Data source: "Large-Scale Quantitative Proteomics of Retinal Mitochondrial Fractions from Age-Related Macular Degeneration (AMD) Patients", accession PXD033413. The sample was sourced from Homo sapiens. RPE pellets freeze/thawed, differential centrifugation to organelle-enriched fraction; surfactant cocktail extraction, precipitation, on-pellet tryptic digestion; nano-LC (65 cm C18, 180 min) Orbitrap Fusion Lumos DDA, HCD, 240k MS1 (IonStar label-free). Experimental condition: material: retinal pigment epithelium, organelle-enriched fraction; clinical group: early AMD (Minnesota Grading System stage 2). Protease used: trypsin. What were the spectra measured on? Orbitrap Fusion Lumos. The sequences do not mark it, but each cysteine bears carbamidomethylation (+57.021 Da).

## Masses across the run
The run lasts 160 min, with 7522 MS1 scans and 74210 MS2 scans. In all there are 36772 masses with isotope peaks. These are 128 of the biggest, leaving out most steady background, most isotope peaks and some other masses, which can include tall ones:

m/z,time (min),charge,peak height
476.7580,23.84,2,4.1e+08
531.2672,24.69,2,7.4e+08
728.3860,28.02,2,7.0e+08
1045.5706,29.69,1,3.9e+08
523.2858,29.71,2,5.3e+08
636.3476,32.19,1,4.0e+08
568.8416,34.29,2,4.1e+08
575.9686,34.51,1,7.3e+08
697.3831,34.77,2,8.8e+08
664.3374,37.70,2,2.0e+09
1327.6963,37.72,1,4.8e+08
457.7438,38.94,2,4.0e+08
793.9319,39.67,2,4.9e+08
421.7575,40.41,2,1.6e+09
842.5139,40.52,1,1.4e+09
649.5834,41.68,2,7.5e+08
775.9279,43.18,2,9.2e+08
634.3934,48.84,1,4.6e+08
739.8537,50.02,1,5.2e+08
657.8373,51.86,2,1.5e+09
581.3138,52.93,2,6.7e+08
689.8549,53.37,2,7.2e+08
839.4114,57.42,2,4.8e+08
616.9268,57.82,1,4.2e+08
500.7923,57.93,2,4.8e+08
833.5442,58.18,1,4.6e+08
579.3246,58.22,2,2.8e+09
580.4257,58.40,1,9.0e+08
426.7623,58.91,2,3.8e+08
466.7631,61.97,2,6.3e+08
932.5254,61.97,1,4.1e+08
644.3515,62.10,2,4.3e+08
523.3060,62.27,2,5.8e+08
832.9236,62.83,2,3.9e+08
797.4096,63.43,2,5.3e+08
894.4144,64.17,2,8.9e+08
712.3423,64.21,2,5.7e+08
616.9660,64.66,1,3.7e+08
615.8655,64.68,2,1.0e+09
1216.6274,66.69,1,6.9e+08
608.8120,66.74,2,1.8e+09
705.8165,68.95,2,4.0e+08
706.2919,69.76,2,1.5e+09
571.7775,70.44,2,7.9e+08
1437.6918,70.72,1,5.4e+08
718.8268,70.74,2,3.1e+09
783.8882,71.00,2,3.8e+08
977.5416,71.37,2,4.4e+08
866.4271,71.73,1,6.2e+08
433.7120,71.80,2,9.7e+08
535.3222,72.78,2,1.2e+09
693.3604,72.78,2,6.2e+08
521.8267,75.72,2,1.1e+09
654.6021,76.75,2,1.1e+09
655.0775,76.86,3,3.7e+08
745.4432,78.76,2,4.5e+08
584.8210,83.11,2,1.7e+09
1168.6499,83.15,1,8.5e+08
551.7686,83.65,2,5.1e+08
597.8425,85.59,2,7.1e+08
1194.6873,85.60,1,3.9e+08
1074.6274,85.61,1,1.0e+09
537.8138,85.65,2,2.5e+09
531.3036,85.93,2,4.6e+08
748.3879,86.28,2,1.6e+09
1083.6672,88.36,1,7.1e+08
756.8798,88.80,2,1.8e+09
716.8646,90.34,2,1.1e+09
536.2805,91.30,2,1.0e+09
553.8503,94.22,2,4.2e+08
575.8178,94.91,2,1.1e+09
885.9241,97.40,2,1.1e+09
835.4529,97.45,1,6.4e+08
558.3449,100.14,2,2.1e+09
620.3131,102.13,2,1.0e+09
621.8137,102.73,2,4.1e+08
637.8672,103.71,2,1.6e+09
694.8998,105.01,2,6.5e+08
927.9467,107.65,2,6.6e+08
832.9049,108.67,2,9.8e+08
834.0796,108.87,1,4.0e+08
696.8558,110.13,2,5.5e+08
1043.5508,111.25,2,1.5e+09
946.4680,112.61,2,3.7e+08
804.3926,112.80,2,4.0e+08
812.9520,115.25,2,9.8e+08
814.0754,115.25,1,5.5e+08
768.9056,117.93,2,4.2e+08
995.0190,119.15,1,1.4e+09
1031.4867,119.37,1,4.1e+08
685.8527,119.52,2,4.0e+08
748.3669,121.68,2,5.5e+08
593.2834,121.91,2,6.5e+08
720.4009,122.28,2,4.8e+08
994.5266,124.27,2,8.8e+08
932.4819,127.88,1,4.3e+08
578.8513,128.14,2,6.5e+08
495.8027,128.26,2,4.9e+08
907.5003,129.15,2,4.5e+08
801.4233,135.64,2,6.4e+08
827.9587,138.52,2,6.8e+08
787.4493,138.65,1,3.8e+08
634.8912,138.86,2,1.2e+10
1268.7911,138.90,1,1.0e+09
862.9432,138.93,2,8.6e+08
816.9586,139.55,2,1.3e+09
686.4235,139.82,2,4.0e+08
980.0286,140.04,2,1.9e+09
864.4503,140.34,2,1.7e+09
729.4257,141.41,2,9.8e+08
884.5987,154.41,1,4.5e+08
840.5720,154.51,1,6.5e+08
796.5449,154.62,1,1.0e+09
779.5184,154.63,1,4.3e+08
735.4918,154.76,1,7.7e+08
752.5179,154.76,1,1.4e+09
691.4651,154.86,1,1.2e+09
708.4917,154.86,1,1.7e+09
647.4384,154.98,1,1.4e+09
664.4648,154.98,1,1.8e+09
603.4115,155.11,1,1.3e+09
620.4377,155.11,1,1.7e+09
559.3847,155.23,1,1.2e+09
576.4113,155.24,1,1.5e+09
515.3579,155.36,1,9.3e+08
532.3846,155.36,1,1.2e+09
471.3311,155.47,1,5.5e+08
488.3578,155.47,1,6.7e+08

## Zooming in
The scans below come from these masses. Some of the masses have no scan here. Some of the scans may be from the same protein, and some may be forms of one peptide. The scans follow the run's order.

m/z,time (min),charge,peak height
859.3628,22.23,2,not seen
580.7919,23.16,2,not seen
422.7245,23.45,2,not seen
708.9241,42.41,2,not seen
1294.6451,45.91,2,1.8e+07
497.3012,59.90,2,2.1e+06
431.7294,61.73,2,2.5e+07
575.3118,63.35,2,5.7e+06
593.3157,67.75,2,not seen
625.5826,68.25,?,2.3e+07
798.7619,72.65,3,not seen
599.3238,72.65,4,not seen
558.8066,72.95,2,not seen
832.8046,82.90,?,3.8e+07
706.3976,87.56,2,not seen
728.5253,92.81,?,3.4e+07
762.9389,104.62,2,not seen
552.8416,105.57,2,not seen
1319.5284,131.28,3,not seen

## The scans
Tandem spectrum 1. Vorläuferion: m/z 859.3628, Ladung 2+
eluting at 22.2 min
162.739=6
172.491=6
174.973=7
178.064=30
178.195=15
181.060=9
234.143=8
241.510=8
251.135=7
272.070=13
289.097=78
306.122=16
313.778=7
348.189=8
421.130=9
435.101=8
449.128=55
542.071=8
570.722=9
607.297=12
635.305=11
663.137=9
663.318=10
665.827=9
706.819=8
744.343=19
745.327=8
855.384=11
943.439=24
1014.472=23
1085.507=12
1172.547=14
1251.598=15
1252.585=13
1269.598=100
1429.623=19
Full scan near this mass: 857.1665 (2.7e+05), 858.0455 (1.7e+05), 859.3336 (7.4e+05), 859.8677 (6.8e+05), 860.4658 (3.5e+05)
Shortlist:
#1 CQCPSAAAQHCVNSK [99%]
From: Integrin beta-8 (ITGB8, P26012)
Peak identities:
* 1269.598 = y12+
* 289.097 = b2+
* 449.128 = b3+
* 943.439 = y8+
* 1014.472 = y9+
* 744.343 = y6+
* 1429.623 = y13+
* 1251.598 = y12-H2O+
* 1172.547 = y11+
* 272.070 = b2-NH3+
* 1252.585 = y12-NH3+
* 1085.507 = y10+
* 607.297 = y5+
* 855.384 = y7-NH3+
* 635.305 = y12++
* 421.130 = a3+
* 706.819 = y13-NH3++
* 348.189 = y3+
* 234.143 = y2+

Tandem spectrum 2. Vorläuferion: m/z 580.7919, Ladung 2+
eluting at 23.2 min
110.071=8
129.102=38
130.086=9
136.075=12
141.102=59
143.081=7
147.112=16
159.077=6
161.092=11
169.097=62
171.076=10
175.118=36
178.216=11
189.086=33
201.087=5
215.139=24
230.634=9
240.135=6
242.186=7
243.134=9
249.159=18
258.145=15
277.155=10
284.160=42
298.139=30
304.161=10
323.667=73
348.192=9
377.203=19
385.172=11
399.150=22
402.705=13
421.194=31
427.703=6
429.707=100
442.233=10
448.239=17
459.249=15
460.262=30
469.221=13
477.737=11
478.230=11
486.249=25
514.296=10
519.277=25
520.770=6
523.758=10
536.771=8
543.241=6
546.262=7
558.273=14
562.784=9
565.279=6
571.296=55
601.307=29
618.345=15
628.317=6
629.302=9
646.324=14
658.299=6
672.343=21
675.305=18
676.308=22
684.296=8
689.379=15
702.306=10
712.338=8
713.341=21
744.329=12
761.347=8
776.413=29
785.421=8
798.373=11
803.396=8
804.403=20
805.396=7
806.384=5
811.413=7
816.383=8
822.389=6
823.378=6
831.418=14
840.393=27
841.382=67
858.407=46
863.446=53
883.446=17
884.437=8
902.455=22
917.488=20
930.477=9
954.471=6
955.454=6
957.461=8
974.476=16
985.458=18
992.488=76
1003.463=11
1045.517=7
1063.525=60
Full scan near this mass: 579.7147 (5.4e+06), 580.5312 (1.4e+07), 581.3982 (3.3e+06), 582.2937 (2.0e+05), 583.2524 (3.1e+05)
Shortlist:
#1 PAESSAVAATEK [99%]
From: NADH dehydrogenase [ubiquinone] 1 alpha subcomplex subunit 7 (NDUFA7, O95182)
Peak identities:
* 992.488 = y10+
* 169.097 = b2+
* 1063.525 = y11+
* 141.102 = a2+
* 863.446 = y9+
* 129.102 = y1-H2O+
* 298.139 = b3+
* 776.413 = y8+
* 519.277 = y5+
* 713.341 = b8+
* 377.203 = y3+
* 448.239 = y4+
* 147.112 = y1+
* 974.476 = y10-H2O+
* 618.345 = y6+
* 689.379 = y7+
* 258.145 = y2-H2O+
* 385.172 = b4+
* 523.758 = y11-NH3++
* 130.086 = y1-NH3+
* 1045.517 = y11-H2O+
* 543.241 = b6+

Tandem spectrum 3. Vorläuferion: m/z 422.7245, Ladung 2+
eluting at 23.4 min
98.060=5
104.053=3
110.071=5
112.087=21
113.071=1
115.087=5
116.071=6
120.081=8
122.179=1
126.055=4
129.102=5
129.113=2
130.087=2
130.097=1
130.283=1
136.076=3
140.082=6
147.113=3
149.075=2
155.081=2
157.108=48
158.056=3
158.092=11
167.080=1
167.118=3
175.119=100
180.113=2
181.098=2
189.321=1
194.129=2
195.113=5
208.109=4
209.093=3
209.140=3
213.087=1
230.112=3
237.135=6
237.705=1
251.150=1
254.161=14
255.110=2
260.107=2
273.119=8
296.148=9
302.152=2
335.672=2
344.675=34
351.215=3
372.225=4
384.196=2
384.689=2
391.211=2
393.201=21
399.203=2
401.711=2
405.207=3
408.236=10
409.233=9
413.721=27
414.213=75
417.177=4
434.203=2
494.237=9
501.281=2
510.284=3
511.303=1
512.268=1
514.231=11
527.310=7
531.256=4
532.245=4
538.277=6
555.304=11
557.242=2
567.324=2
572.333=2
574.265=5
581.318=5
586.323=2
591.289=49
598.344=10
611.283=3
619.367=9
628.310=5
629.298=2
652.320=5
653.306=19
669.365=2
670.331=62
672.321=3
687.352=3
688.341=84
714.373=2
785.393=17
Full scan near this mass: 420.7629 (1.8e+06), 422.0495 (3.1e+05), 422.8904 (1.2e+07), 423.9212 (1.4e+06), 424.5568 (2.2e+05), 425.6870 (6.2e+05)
Shortlist:
#1 RPPGFDR [99%]
From: Dolichyl-diphosphooligosaccharide--protein glycosyltransferase subunit STT3A (STT3A, P46977)
Peak identities:
* 175.119 = y1+
* 688.341 = y6+
* 414.213 = precursor-NH3++
* 670.331 = b6+
* 591.289 = y5+
* 157.108 = y1-H2O+
* 344.675 = y6++
* 413.721 = precursor-H2O++
* 112.087 = Imm-R-NH3
* 653.306 = b6-NH3+
* 254.161 = b2+
* 514.231 = internal-PPGFD
* 158.092 = y1-NH3+
* 555.304 = b5+
* 408.236 = b4+
* 494.237 = y4+
* 296.148 = y5++
* 273.119 = y2-NH3+
* 120.081 = Imm-F
* 527.310 = a5+
* 237.135 = b2-NH3+
* 538.277 = b5-NH3+
* 652.320 = b6-H2O+
* 195.113 = internal-PP
* 574.265 = y5-NH3+
* 417.177 = internal-PGFD
* 167.118 = internal-PP-CO
* 351.215 = b3+
* 129.113 = a1+
* 391.211 = b4-NH3+
* 399.203 = internal-PPGF
* 302.152 = internal-PGF
* 335.672 = b6++
* 155.081 = internal-PG

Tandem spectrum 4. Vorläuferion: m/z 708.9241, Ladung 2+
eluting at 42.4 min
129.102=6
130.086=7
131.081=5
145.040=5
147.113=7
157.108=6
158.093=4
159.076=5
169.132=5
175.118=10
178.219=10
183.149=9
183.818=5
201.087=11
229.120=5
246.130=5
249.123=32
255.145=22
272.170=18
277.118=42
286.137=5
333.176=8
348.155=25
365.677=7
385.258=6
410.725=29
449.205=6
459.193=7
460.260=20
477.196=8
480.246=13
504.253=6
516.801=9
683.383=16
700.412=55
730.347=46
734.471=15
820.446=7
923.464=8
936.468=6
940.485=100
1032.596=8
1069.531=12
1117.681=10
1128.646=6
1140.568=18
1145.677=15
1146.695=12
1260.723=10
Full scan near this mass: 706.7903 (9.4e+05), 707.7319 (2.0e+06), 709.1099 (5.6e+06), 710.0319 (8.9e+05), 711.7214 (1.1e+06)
Shortlist:
#1 RVNAIEHVIIPR [99%]
From: V-type proton ATPase subunit D (ATP6V1D, Q9Y5K8)
Peak identities:
* 700.412 = precursor-NH3++
* 410.725 = b7++
* 255.145 = y2-NH3+
* 460.260 = b8++
* 272.170 = y2+
* 683.383 = b6+
* 1145.677 = b10+
* 734.471 = y6+
* 1260.723 = y11+
* 1117.681 = a10+
* 175.118 = y1+
* 516.801 = b9++
* 1032.596 = b9+
* 820.446 = b7+
* 1128.646 = b10-NH3+
* 385.258 = y3+
* 157.108 = y1-H2O+
* 158.093 = y1-NH3+
Probably co-isolated: FEAEPLPENTNR (2+, m/z 708.84): b2+ 277.118, b3+ 348.155, b4+ 477.196, y4+ 504.253, y6+ 730.347, y8+ 940.485, y9+ 1069.531, y10+ 1140.568

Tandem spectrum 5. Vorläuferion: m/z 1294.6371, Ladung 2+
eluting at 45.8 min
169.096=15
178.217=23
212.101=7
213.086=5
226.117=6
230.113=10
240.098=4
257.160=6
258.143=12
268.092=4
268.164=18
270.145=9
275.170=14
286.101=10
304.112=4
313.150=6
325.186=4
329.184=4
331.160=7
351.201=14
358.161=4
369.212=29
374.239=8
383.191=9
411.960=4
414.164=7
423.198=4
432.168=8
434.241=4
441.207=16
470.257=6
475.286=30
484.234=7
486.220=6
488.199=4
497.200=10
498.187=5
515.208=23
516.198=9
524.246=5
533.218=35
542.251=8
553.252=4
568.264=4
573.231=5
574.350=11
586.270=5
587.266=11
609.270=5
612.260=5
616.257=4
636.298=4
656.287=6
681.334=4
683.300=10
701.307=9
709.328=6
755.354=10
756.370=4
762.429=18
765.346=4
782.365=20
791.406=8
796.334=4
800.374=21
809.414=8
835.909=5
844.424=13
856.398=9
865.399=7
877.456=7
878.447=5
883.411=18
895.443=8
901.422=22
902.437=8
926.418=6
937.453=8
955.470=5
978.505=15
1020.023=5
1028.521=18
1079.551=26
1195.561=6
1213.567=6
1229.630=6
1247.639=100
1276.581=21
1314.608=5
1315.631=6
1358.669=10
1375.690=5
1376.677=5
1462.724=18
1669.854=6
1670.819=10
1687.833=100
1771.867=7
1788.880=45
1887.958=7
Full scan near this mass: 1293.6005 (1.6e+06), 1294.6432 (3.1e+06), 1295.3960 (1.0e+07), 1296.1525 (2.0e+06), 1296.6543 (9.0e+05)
Shortlist:
#1 DSTQTPAVTPQSQPATTDSTVTVQK [99%]
From: Carnitine O-palmitoyltransferase 2, mitochondrial (CPT2, P23786)
Peak identities:
* 1247.639 = y12+
* 1687.833 = y16+
* 1788.880 = y17+
* 533.218 = b5+
* 475.286 = y4+
* 369.212 = internal-TPAV
* 1079.551 = y10+
* 515.208 = b5-H2O+
* 901.422 = b9+
* 800.374 = b8+
* 782.365 = b8-H2O+
* 268.164 = internal-PAV
* 883.411 = b9-H2O+
* 1462.724 = y14+
* 762.429 = y7+
* 1028.521 = y20++
* 441.207 = internal-PQSQ
* 978.505 = y9+
* 169.096 = internal-PA
* 275.170 = y2+
* 844.424 = y16++
* 258.143 = y2-NH3+
* 574.350 = y5+
* 683.300 = b7-H2O+
* 1358.669 = y13-NH3+
* 230.113 = internal-TQ
* 1670.819 = y16-NH3+
* 286.101 = b3-H2O+
* 516.198 = b5-NH3+
* 701.307 = b7+
* 270.145 = internal-TPA
* 432.168 = b4+
* 374.239 = y3+
* 1771.867 = y17-NH3+
* 1887.958 = y18+
* 212.101 = internal-TQ-H2O
* 331.160 = internal-TQT
* 877.456 = y8+
* 414.164 = b4-H2O+
* 1213.567 = b12+
* 1229.630 = y12-H2O+
* 226.117 = internal-PQ
* 1669.854 = y16-H2O+
* 257.160 = y2-H2O+
* 313.150 = internal-PQS
* 486.220 = internal-PATTD
* 1195.561 = b12-H2O+
* 1375.690 = y13+
* 835.909 = y16-NH3++
* 1020.023 = y20-NH3++
* 612.260 = b6-H2O+
* 304.112 = b3+

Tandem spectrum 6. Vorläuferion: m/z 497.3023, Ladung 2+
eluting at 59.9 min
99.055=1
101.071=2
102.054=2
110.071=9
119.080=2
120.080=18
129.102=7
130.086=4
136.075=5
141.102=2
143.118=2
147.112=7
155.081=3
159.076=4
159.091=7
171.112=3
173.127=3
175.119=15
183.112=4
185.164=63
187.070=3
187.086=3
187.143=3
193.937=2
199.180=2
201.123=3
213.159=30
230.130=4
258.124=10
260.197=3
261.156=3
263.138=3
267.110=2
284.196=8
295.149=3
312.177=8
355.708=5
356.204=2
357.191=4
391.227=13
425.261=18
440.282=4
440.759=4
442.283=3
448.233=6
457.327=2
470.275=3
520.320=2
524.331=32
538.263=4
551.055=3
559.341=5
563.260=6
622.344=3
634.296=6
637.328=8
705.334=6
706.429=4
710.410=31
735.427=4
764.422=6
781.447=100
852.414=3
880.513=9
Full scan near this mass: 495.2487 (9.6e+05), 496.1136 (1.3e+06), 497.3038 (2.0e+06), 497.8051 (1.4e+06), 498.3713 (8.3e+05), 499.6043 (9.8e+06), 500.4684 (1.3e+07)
Shortlist:
#1 LVAWVLHR [99%]
From: Cyclic nucleotide-gated channel beta-1 (CNGB1, Q14028)
Peak identities:
* 781.447 = y6+
* 185.164 = a2+
* 524.331 = y4+
* 710.410 = y5+
* 213.159 = b2+
* 425.261 = y3+
* 175.119 = y1+
* 391.227 = y6++
* 258.124 = internal-AW
* 880.513 = y7+
* 110.071 = Imm-H
* 312.177 = y2+
* 284.196 = b3+
* 159.091 = Imm-W
* 764.422 = y6-NH3+
* 355.708 = y5++
* 357.191 = internal-VAW
* 440.759 = y7++
* 230.130 = internal-AW-CO
* 295.149 = y2-NH3+
* 470.275 = b4+
* 171.112 = internal-VA
* 442.283 = a4+
* 143.118 = internal-VA-CO

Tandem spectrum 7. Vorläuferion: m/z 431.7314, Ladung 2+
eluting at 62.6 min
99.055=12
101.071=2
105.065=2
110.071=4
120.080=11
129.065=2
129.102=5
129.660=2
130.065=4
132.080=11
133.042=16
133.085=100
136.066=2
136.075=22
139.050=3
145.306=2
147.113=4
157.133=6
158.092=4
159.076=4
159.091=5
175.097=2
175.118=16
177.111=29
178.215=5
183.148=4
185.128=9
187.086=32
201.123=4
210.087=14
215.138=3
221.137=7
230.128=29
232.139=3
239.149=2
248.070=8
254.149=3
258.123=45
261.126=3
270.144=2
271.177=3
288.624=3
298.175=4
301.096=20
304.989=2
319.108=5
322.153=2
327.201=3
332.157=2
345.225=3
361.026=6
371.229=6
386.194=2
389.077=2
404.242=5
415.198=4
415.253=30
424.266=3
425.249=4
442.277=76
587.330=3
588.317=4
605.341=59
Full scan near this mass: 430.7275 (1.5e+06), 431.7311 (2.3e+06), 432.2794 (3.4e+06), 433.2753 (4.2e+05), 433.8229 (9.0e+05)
Shortlist:
#1 AWYPLGR [99%]
From: Dolichyl-diphosphooligosaccharide--protein glycosyltransferase subunit STT3A (STT3A, P46977) (or a close relative)
Peak identities:
* 442.277 = y4+
* 605.341 = y5+
* 258.123 = b2+
* 230.128 = a2+
* 136.075 = Imm-Y
* 175.118 = y1+
* 159.091 = Imm-W
* 588.317 = y5-NH3+
* 425.249 = y4-NH3+
* 158.092 = y1-NH3+
* 345.225 = y3+
* 424.266 = y4-H2O+
* 232.139 = y2+

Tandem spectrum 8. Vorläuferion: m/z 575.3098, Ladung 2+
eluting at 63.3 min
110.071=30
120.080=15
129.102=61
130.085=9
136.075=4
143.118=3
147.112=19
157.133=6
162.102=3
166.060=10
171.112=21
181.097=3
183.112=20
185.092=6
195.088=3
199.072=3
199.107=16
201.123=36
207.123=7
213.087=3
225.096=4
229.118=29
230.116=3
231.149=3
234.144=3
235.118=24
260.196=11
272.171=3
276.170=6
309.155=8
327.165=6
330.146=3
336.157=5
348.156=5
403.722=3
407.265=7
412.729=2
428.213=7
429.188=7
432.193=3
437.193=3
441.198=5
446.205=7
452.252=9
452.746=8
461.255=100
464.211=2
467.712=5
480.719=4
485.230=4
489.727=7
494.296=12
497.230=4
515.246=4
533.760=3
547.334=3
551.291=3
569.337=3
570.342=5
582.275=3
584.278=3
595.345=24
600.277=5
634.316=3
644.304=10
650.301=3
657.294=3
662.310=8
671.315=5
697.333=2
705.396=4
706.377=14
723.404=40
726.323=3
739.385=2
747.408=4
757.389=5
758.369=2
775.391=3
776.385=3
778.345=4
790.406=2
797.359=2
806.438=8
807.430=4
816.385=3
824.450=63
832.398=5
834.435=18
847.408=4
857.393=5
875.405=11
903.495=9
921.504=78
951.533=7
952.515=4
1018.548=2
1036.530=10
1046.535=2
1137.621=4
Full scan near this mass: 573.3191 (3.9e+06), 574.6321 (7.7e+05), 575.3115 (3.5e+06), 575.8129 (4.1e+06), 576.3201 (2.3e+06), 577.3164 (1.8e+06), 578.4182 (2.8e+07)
Shortlist:
#1 LDPTQTSFLK [99%]
From: Protein NDRG2 (NDRG2, Q9UN36)
Peak identities:
* 461.255 = y8++
* 921.504 = y8+
* 824.450 = y7+
* 129.102 = y1-H2O+
* 723.404 = y6+
* 201.123 = a2+
* 229.118 = b2+
* 595.345 = y5+
* 171.112 = internal-PT-CO
* 147.112 = y1+
* 199.107 = internal-PT
* 120.080 = Imm-F
* 706.377 = y6-NH3+
* 494.296 = y4+
* 260.196 = y2+
* 1036.530 = y9+
* 903.495 = y8-H2O+
* 130.085 = y1-NH3+
* 452.252 = y8-H2O++
* 806.438 = y7-H2O+
* 309.155 = internal-PTQ-H2O
* 452.746 = y8-NH3++
* 662.310 = internal-PTQTSF
* 428.213 = internal-PTQT
* 407.265 = y3+
* 327.165 = internal-PTQ
* 185.092 = internal-DP-CO
* 336.157 = internal-TSF
* 705.396 = y6-H2O+
* 515.246 = internal-PTQTS
* 807.430 = y7-NH3+
* 726.323 = b7-NH3+
* 181.097 = internal-PT-H2O
* 403.722 = y7-H2O++
* 213.087 = internal-DP
* 464.211 = internal-QTSF
* 412.729 = y7++

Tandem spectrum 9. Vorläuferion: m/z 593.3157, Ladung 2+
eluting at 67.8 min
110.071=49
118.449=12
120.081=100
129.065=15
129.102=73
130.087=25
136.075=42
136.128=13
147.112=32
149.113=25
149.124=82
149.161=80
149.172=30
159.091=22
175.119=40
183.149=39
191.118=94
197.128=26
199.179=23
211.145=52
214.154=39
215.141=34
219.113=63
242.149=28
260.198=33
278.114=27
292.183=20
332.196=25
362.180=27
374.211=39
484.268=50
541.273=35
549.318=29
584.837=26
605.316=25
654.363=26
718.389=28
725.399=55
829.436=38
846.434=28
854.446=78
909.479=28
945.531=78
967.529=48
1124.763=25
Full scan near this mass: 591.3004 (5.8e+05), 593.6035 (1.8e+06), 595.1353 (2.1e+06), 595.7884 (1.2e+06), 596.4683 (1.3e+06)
Shortlist:
#1 AFIEALHQEK [99%]
From: Dynamin-like GTPase OPA1, mitochondrial (OPA1, O60313)
Peak identities:
* 120.081 = Imm-F
* 191.118 = a2+
* 854.446 = y7+
* 129.102 = y1-H2O+
* 219.113 = b2+
* 725.399 = y6+
* 484.268 = y8++
* 110.071 = Imm-H
* 967.529 = y8+
* 541.273 = y4+
* 147.112 = y1+
* 654.363 = y5+
* 332.196 = b3+
* 130.087 = y1-NH3+

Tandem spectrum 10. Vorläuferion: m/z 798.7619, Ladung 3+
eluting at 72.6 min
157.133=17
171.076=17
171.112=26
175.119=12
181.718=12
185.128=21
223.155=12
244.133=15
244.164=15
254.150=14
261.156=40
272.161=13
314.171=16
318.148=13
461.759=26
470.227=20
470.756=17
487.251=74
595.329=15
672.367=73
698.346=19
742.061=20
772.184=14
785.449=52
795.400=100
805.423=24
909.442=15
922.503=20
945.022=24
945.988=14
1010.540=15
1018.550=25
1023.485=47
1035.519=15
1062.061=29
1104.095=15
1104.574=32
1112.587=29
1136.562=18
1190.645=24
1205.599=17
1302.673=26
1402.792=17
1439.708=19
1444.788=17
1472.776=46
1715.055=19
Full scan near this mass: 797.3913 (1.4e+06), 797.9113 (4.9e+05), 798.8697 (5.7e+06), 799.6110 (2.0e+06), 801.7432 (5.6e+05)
Shortlist:
#1 GITSFLVDRDTPGLHIGKPENK [99%]
From: Short/branched chain specific acyl-CoA dehydrogenase, mitochondrial (ACADSB, P45954)
Peak identities:
* 487.251 = y4+
* 672.367 = y6+
* 785.449 = y7+
* 1472.776 = b14+
* 261.156 = y2+
* 1104.574 = b10+
* 1112.587 = y20++
* 1062.061 = y19++
* 461.759 = y8++
* 171.112 = b2+
* 1302.673 = b12+
* 1018.550 = y18++
* 805.423 = b15++
* 945.022 = y17++
* 470.227 = y4-NH3+
* 922.503 = y8+
* 742.061 = y20+++
* 1444.788 = a14+
* 1205.599 = b11+
* 244.133 = y4++
* 595.329 = y11++
* 244.164 = a3+
* 1104.095 = y20-NH3++
* 254.150 = b3-H2O+
* 272.161 = b3+

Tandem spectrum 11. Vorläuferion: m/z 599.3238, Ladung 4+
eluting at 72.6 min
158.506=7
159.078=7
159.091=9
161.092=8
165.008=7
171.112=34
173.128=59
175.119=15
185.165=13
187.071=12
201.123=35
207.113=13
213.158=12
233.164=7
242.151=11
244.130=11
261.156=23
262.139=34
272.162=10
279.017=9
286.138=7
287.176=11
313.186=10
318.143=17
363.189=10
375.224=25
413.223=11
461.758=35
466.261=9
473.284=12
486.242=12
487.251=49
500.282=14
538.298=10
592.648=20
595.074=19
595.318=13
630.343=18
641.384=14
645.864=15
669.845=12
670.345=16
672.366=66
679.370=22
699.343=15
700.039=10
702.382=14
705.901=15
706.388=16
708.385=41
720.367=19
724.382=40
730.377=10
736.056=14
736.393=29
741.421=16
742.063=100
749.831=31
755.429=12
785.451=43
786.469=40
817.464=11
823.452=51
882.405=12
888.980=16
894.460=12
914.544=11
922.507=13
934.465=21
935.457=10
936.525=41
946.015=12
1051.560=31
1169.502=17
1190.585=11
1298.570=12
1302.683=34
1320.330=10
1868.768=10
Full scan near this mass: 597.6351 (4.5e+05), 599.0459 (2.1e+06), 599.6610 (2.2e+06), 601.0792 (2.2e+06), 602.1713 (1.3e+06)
The same neutral mass as scan 10, in a different charge state and at about the same time. Recurring here: scan 10's y2+, y4+, y4++, y6+, y7+, y8+, y8++ and y20+++.
Shortlist:
#1 GITSFLVDRDTPGLHIGKPENK [99%]
From: Short/branched chain specific acyl-CoA dehydrogenase, mitochondrial (ACADSB, P45954)
Peak identities:
* 742.063 = y20+++
* 672.366 = y6+
* 487.251 = y4+
* 785.451 = y7+
* 708.385 = y19+++
* 461.758 = y8++
* 1302.683 = b12+
* 171.112 = b2+
* 261.156 = y2+
* 679.370 = y18+++
* 592.648 = y16+++
* 595.074 = precursor-NH3++++
* 630.343 = y17+++
* 645.864 = y12++
* 922.507 = y8+
* 946.015 = b18-NH3++
* 244.130 = y4++
* 538.298 = y10-NH3++
* 272.162 = b3+

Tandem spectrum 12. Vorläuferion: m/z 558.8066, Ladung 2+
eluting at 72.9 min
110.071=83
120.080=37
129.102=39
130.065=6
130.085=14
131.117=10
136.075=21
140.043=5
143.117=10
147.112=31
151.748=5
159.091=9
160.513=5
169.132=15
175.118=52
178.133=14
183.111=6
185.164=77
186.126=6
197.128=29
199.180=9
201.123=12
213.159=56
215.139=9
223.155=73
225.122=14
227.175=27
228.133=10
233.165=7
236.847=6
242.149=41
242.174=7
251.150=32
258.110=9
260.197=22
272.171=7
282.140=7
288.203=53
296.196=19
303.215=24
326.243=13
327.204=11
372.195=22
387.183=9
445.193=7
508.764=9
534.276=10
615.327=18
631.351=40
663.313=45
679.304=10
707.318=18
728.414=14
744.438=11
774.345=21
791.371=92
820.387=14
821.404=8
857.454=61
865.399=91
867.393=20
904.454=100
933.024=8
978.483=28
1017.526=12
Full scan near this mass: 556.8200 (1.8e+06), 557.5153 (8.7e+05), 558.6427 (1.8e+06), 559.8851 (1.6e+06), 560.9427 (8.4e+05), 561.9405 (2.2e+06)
Shortlist:
#1 VLIQEMDLR [99%]
From: Intermembrane lipid transfer protein VPS13A (VPS13A, Q96RL7)
Peak identities:
* 904.454 = y7+
* 791.371 = y6+
* 185.164 = a2+
* 213.159 = b2+
* 288.203 = y2+
* 175.118 = y1+
* 663.313 = y5+
* 774.345 = y6-NH3+
* 326.243 = b3+
* 1017.526 = y8+
* 534.276 = y4+
* 387.183 = y6-H2O++

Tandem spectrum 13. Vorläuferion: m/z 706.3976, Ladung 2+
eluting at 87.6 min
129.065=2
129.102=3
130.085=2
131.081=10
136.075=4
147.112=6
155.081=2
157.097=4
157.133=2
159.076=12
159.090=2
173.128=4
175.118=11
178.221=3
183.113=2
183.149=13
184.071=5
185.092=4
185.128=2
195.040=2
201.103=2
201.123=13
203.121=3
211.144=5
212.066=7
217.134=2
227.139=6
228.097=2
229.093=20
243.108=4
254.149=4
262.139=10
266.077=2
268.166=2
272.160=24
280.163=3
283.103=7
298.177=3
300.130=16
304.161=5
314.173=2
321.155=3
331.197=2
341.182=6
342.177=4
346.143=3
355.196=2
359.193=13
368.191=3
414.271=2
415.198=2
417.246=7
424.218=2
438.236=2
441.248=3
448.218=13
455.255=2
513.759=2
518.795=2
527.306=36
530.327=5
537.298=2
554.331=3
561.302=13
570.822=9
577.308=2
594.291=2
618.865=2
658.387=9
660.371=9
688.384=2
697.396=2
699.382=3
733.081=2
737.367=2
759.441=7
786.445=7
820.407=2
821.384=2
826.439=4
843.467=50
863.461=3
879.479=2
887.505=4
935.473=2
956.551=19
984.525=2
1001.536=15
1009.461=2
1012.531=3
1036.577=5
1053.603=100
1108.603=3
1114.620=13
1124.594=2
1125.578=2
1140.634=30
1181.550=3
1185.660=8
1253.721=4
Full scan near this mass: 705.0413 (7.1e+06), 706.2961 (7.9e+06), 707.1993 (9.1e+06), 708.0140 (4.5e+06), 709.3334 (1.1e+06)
Shortlist:
#1 SALSPLGQQLLER [99%]
From: Monocarboxylate transporter 3 (SLC16A8, O95907)
Peak identities:
* 1053.603 = y9+
* 843.467 = y7+
* 527.306 = y9++
* 1140.634 = y10+
* 272.160 = b3+
* 956.551 = y8+
* 183.149 = internal-PL-CO
* 201.123 = internal-LS
* 359.193 = b4+
* 159.076 = b2+
* 175.118 = y1+
* 131.081 = a2+
* 570.822 = y10++
* 658.387 = y5+
* 417.246 = y3+
* 786.445 = y6+
* 341.182 = b4-H2O+
* 1036.577 = y9-NH3+
* 211.144 = internal-PL
* 304.161 = y2+
* 530.327 = y4+
* 173.128 = internal-LS-CO
* 254.149 = b3-H2O+
* 157.097 = internal-SP-CO
* 1253.721 = y11+
* 185.092 = internal-SP
* 826.439 = y7-NH3+
* 298.177 = internal-LSP
* 280.163 = internal-LSP-H2O
* 697.396 = precursor-H2O++
* 355.196 = internal-SPLG
* 438.236 = b5-H2O+
* 183.113 = internal-LS-H2O
* 268.166 = internal-PLG
* 185.128 = internal-AL
* 157.133 = internal-AL-CO
* 518.795 = y9-NH3++
* 331.197 = a4+

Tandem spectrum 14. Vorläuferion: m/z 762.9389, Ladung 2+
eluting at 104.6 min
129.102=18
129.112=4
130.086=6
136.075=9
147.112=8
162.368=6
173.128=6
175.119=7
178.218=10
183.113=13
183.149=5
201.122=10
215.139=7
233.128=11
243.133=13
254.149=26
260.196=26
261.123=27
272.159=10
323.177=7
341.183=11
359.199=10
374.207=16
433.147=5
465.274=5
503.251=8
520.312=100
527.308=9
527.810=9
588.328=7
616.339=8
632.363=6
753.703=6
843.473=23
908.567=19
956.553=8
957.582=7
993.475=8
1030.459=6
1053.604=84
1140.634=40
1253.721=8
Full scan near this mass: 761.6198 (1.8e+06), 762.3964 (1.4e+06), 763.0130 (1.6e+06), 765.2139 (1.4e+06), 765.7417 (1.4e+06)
Relative to scan 13, the neutral mass is about 113.08 Da heavier. Shared peaks include that scan's y1+, y7+, y8+, y9+, y9++, y10+ and y11+. Moved by the same mass: scan 13's b2+ to 272.159 (b3+ here).
Shortlist:
#1 LSALSPLGQQLLER [99%]
From: Monocarboxylate transporter 3 (SLC16A8, O95907)
Peak identities:
* 1053.604 = y9+
* 1140.634 = y10+
* 254.149 = b3-H2O+
* 843.473 = y7+
* 183.113 = b2-H2O+
* 201.122 = b2+
* 272.159 = b3+
* 527.810 = y9++ isotope
* 527.308 = y9++
* 1253.721 = y11+
* 956.553 = y8+
* 175.119 = y1+
* 173.128 = a2+

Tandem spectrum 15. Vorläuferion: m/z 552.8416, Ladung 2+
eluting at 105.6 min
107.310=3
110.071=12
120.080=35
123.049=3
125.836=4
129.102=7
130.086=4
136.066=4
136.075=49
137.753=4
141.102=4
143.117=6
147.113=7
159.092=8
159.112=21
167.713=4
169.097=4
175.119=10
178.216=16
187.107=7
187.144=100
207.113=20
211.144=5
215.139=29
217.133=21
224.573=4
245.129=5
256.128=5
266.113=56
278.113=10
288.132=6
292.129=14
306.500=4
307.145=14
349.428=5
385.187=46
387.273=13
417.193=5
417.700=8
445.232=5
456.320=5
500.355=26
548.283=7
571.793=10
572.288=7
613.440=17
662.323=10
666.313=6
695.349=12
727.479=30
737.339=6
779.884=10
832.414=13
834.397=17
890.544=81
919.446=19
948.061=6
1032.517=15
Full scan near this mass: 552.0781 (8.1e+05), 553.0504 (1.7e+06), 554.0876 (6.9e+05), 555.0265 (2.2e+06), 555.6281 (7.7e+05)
Shortlist:
#1 TLYNLIVIR [99%]
From: Melanoregulin (MREG, Q8N565)
Peak identities:
* 187.144 = a2+
* 890.544 = y7+
* 136.075 = Imm-Y
* 727.479 = y6+
* 215.139 = b2+
* 500.355 = y4+
* 613.440 = y5+
* 387.273 = y3+
* 278.113 = internal-YN
* 175.119 = y1+

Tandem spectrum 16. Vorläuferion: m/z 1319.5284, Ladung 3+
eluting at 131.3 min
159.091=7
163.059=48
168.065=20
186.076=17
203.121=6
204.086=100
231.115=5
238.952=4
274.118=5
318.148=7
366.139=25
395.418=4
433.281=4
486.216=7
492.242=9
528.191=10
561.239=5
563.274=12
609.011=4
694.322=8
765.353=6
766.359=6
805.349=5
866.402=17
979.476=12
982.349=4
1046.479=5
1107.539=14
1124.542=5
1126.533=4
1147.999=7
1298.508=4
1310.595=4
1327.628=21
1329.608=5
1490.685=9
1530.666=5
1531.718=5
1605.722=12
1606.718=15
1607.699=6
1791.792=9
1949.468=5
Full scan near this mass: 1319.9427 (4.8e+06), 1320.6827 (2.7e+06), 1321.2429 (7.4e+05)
Shortlist: none found

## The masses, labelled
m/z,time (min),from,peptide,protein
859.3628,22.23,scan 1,CQCPSAAAQHCVNSK,ITGB8
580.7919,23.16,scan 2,PAESSAVAATEK,NDUFA7
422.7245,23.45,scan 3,RPPGFDR,STT3A
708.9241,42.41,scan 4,RVNAIEHVIIPR,ATP6V1D
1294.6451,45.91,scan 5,DSTQTPAVTPQSQPATTDSTVTVQK,CPT2
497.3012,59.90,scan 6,LVAWVLHR,CNGB1
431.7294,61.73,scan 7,AWYPLGR,STT3A (or a close relative)
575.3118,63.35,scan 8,LDPTQTSFLK,NDRG2
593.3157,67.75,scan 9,AFIEALHQEK,OPA1
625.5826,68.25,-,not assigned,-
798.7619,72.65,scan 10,GITSFLVDRDTPGLHIGKPENK,ACADSB
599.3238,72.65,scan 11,GITSFLVDRDTPGLHIGKPENK,ACADSB
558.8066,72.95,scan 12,VLIQEMDLR,VPS13A
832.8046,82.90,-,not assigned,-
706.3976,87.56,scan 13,SALSPLGQQLLER,SLC16A8
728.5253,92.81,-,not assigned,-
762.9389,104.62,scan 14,LSALSPLGQQLLER,SLC16A8
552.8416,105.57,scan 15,TLYNLIVIR,MREG
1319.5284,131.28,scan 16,not assigned,-

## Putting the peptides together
- Scans 3 and 7: 2 peptides of Dolichyl-diphosphooligosaccharide--protein glycosyltransferase subunit STT3A (STT3A, P46977). These scans cover residues 76-82 and 656-662 of its 705 residues. 1 of the peptides could also come from a close relative.
- Scans 13 and 14: 2 peptides of Monocarboxylate transporter 3 (SLC16A8, O95907). These scans cover residues 157-170 of its 504 residues.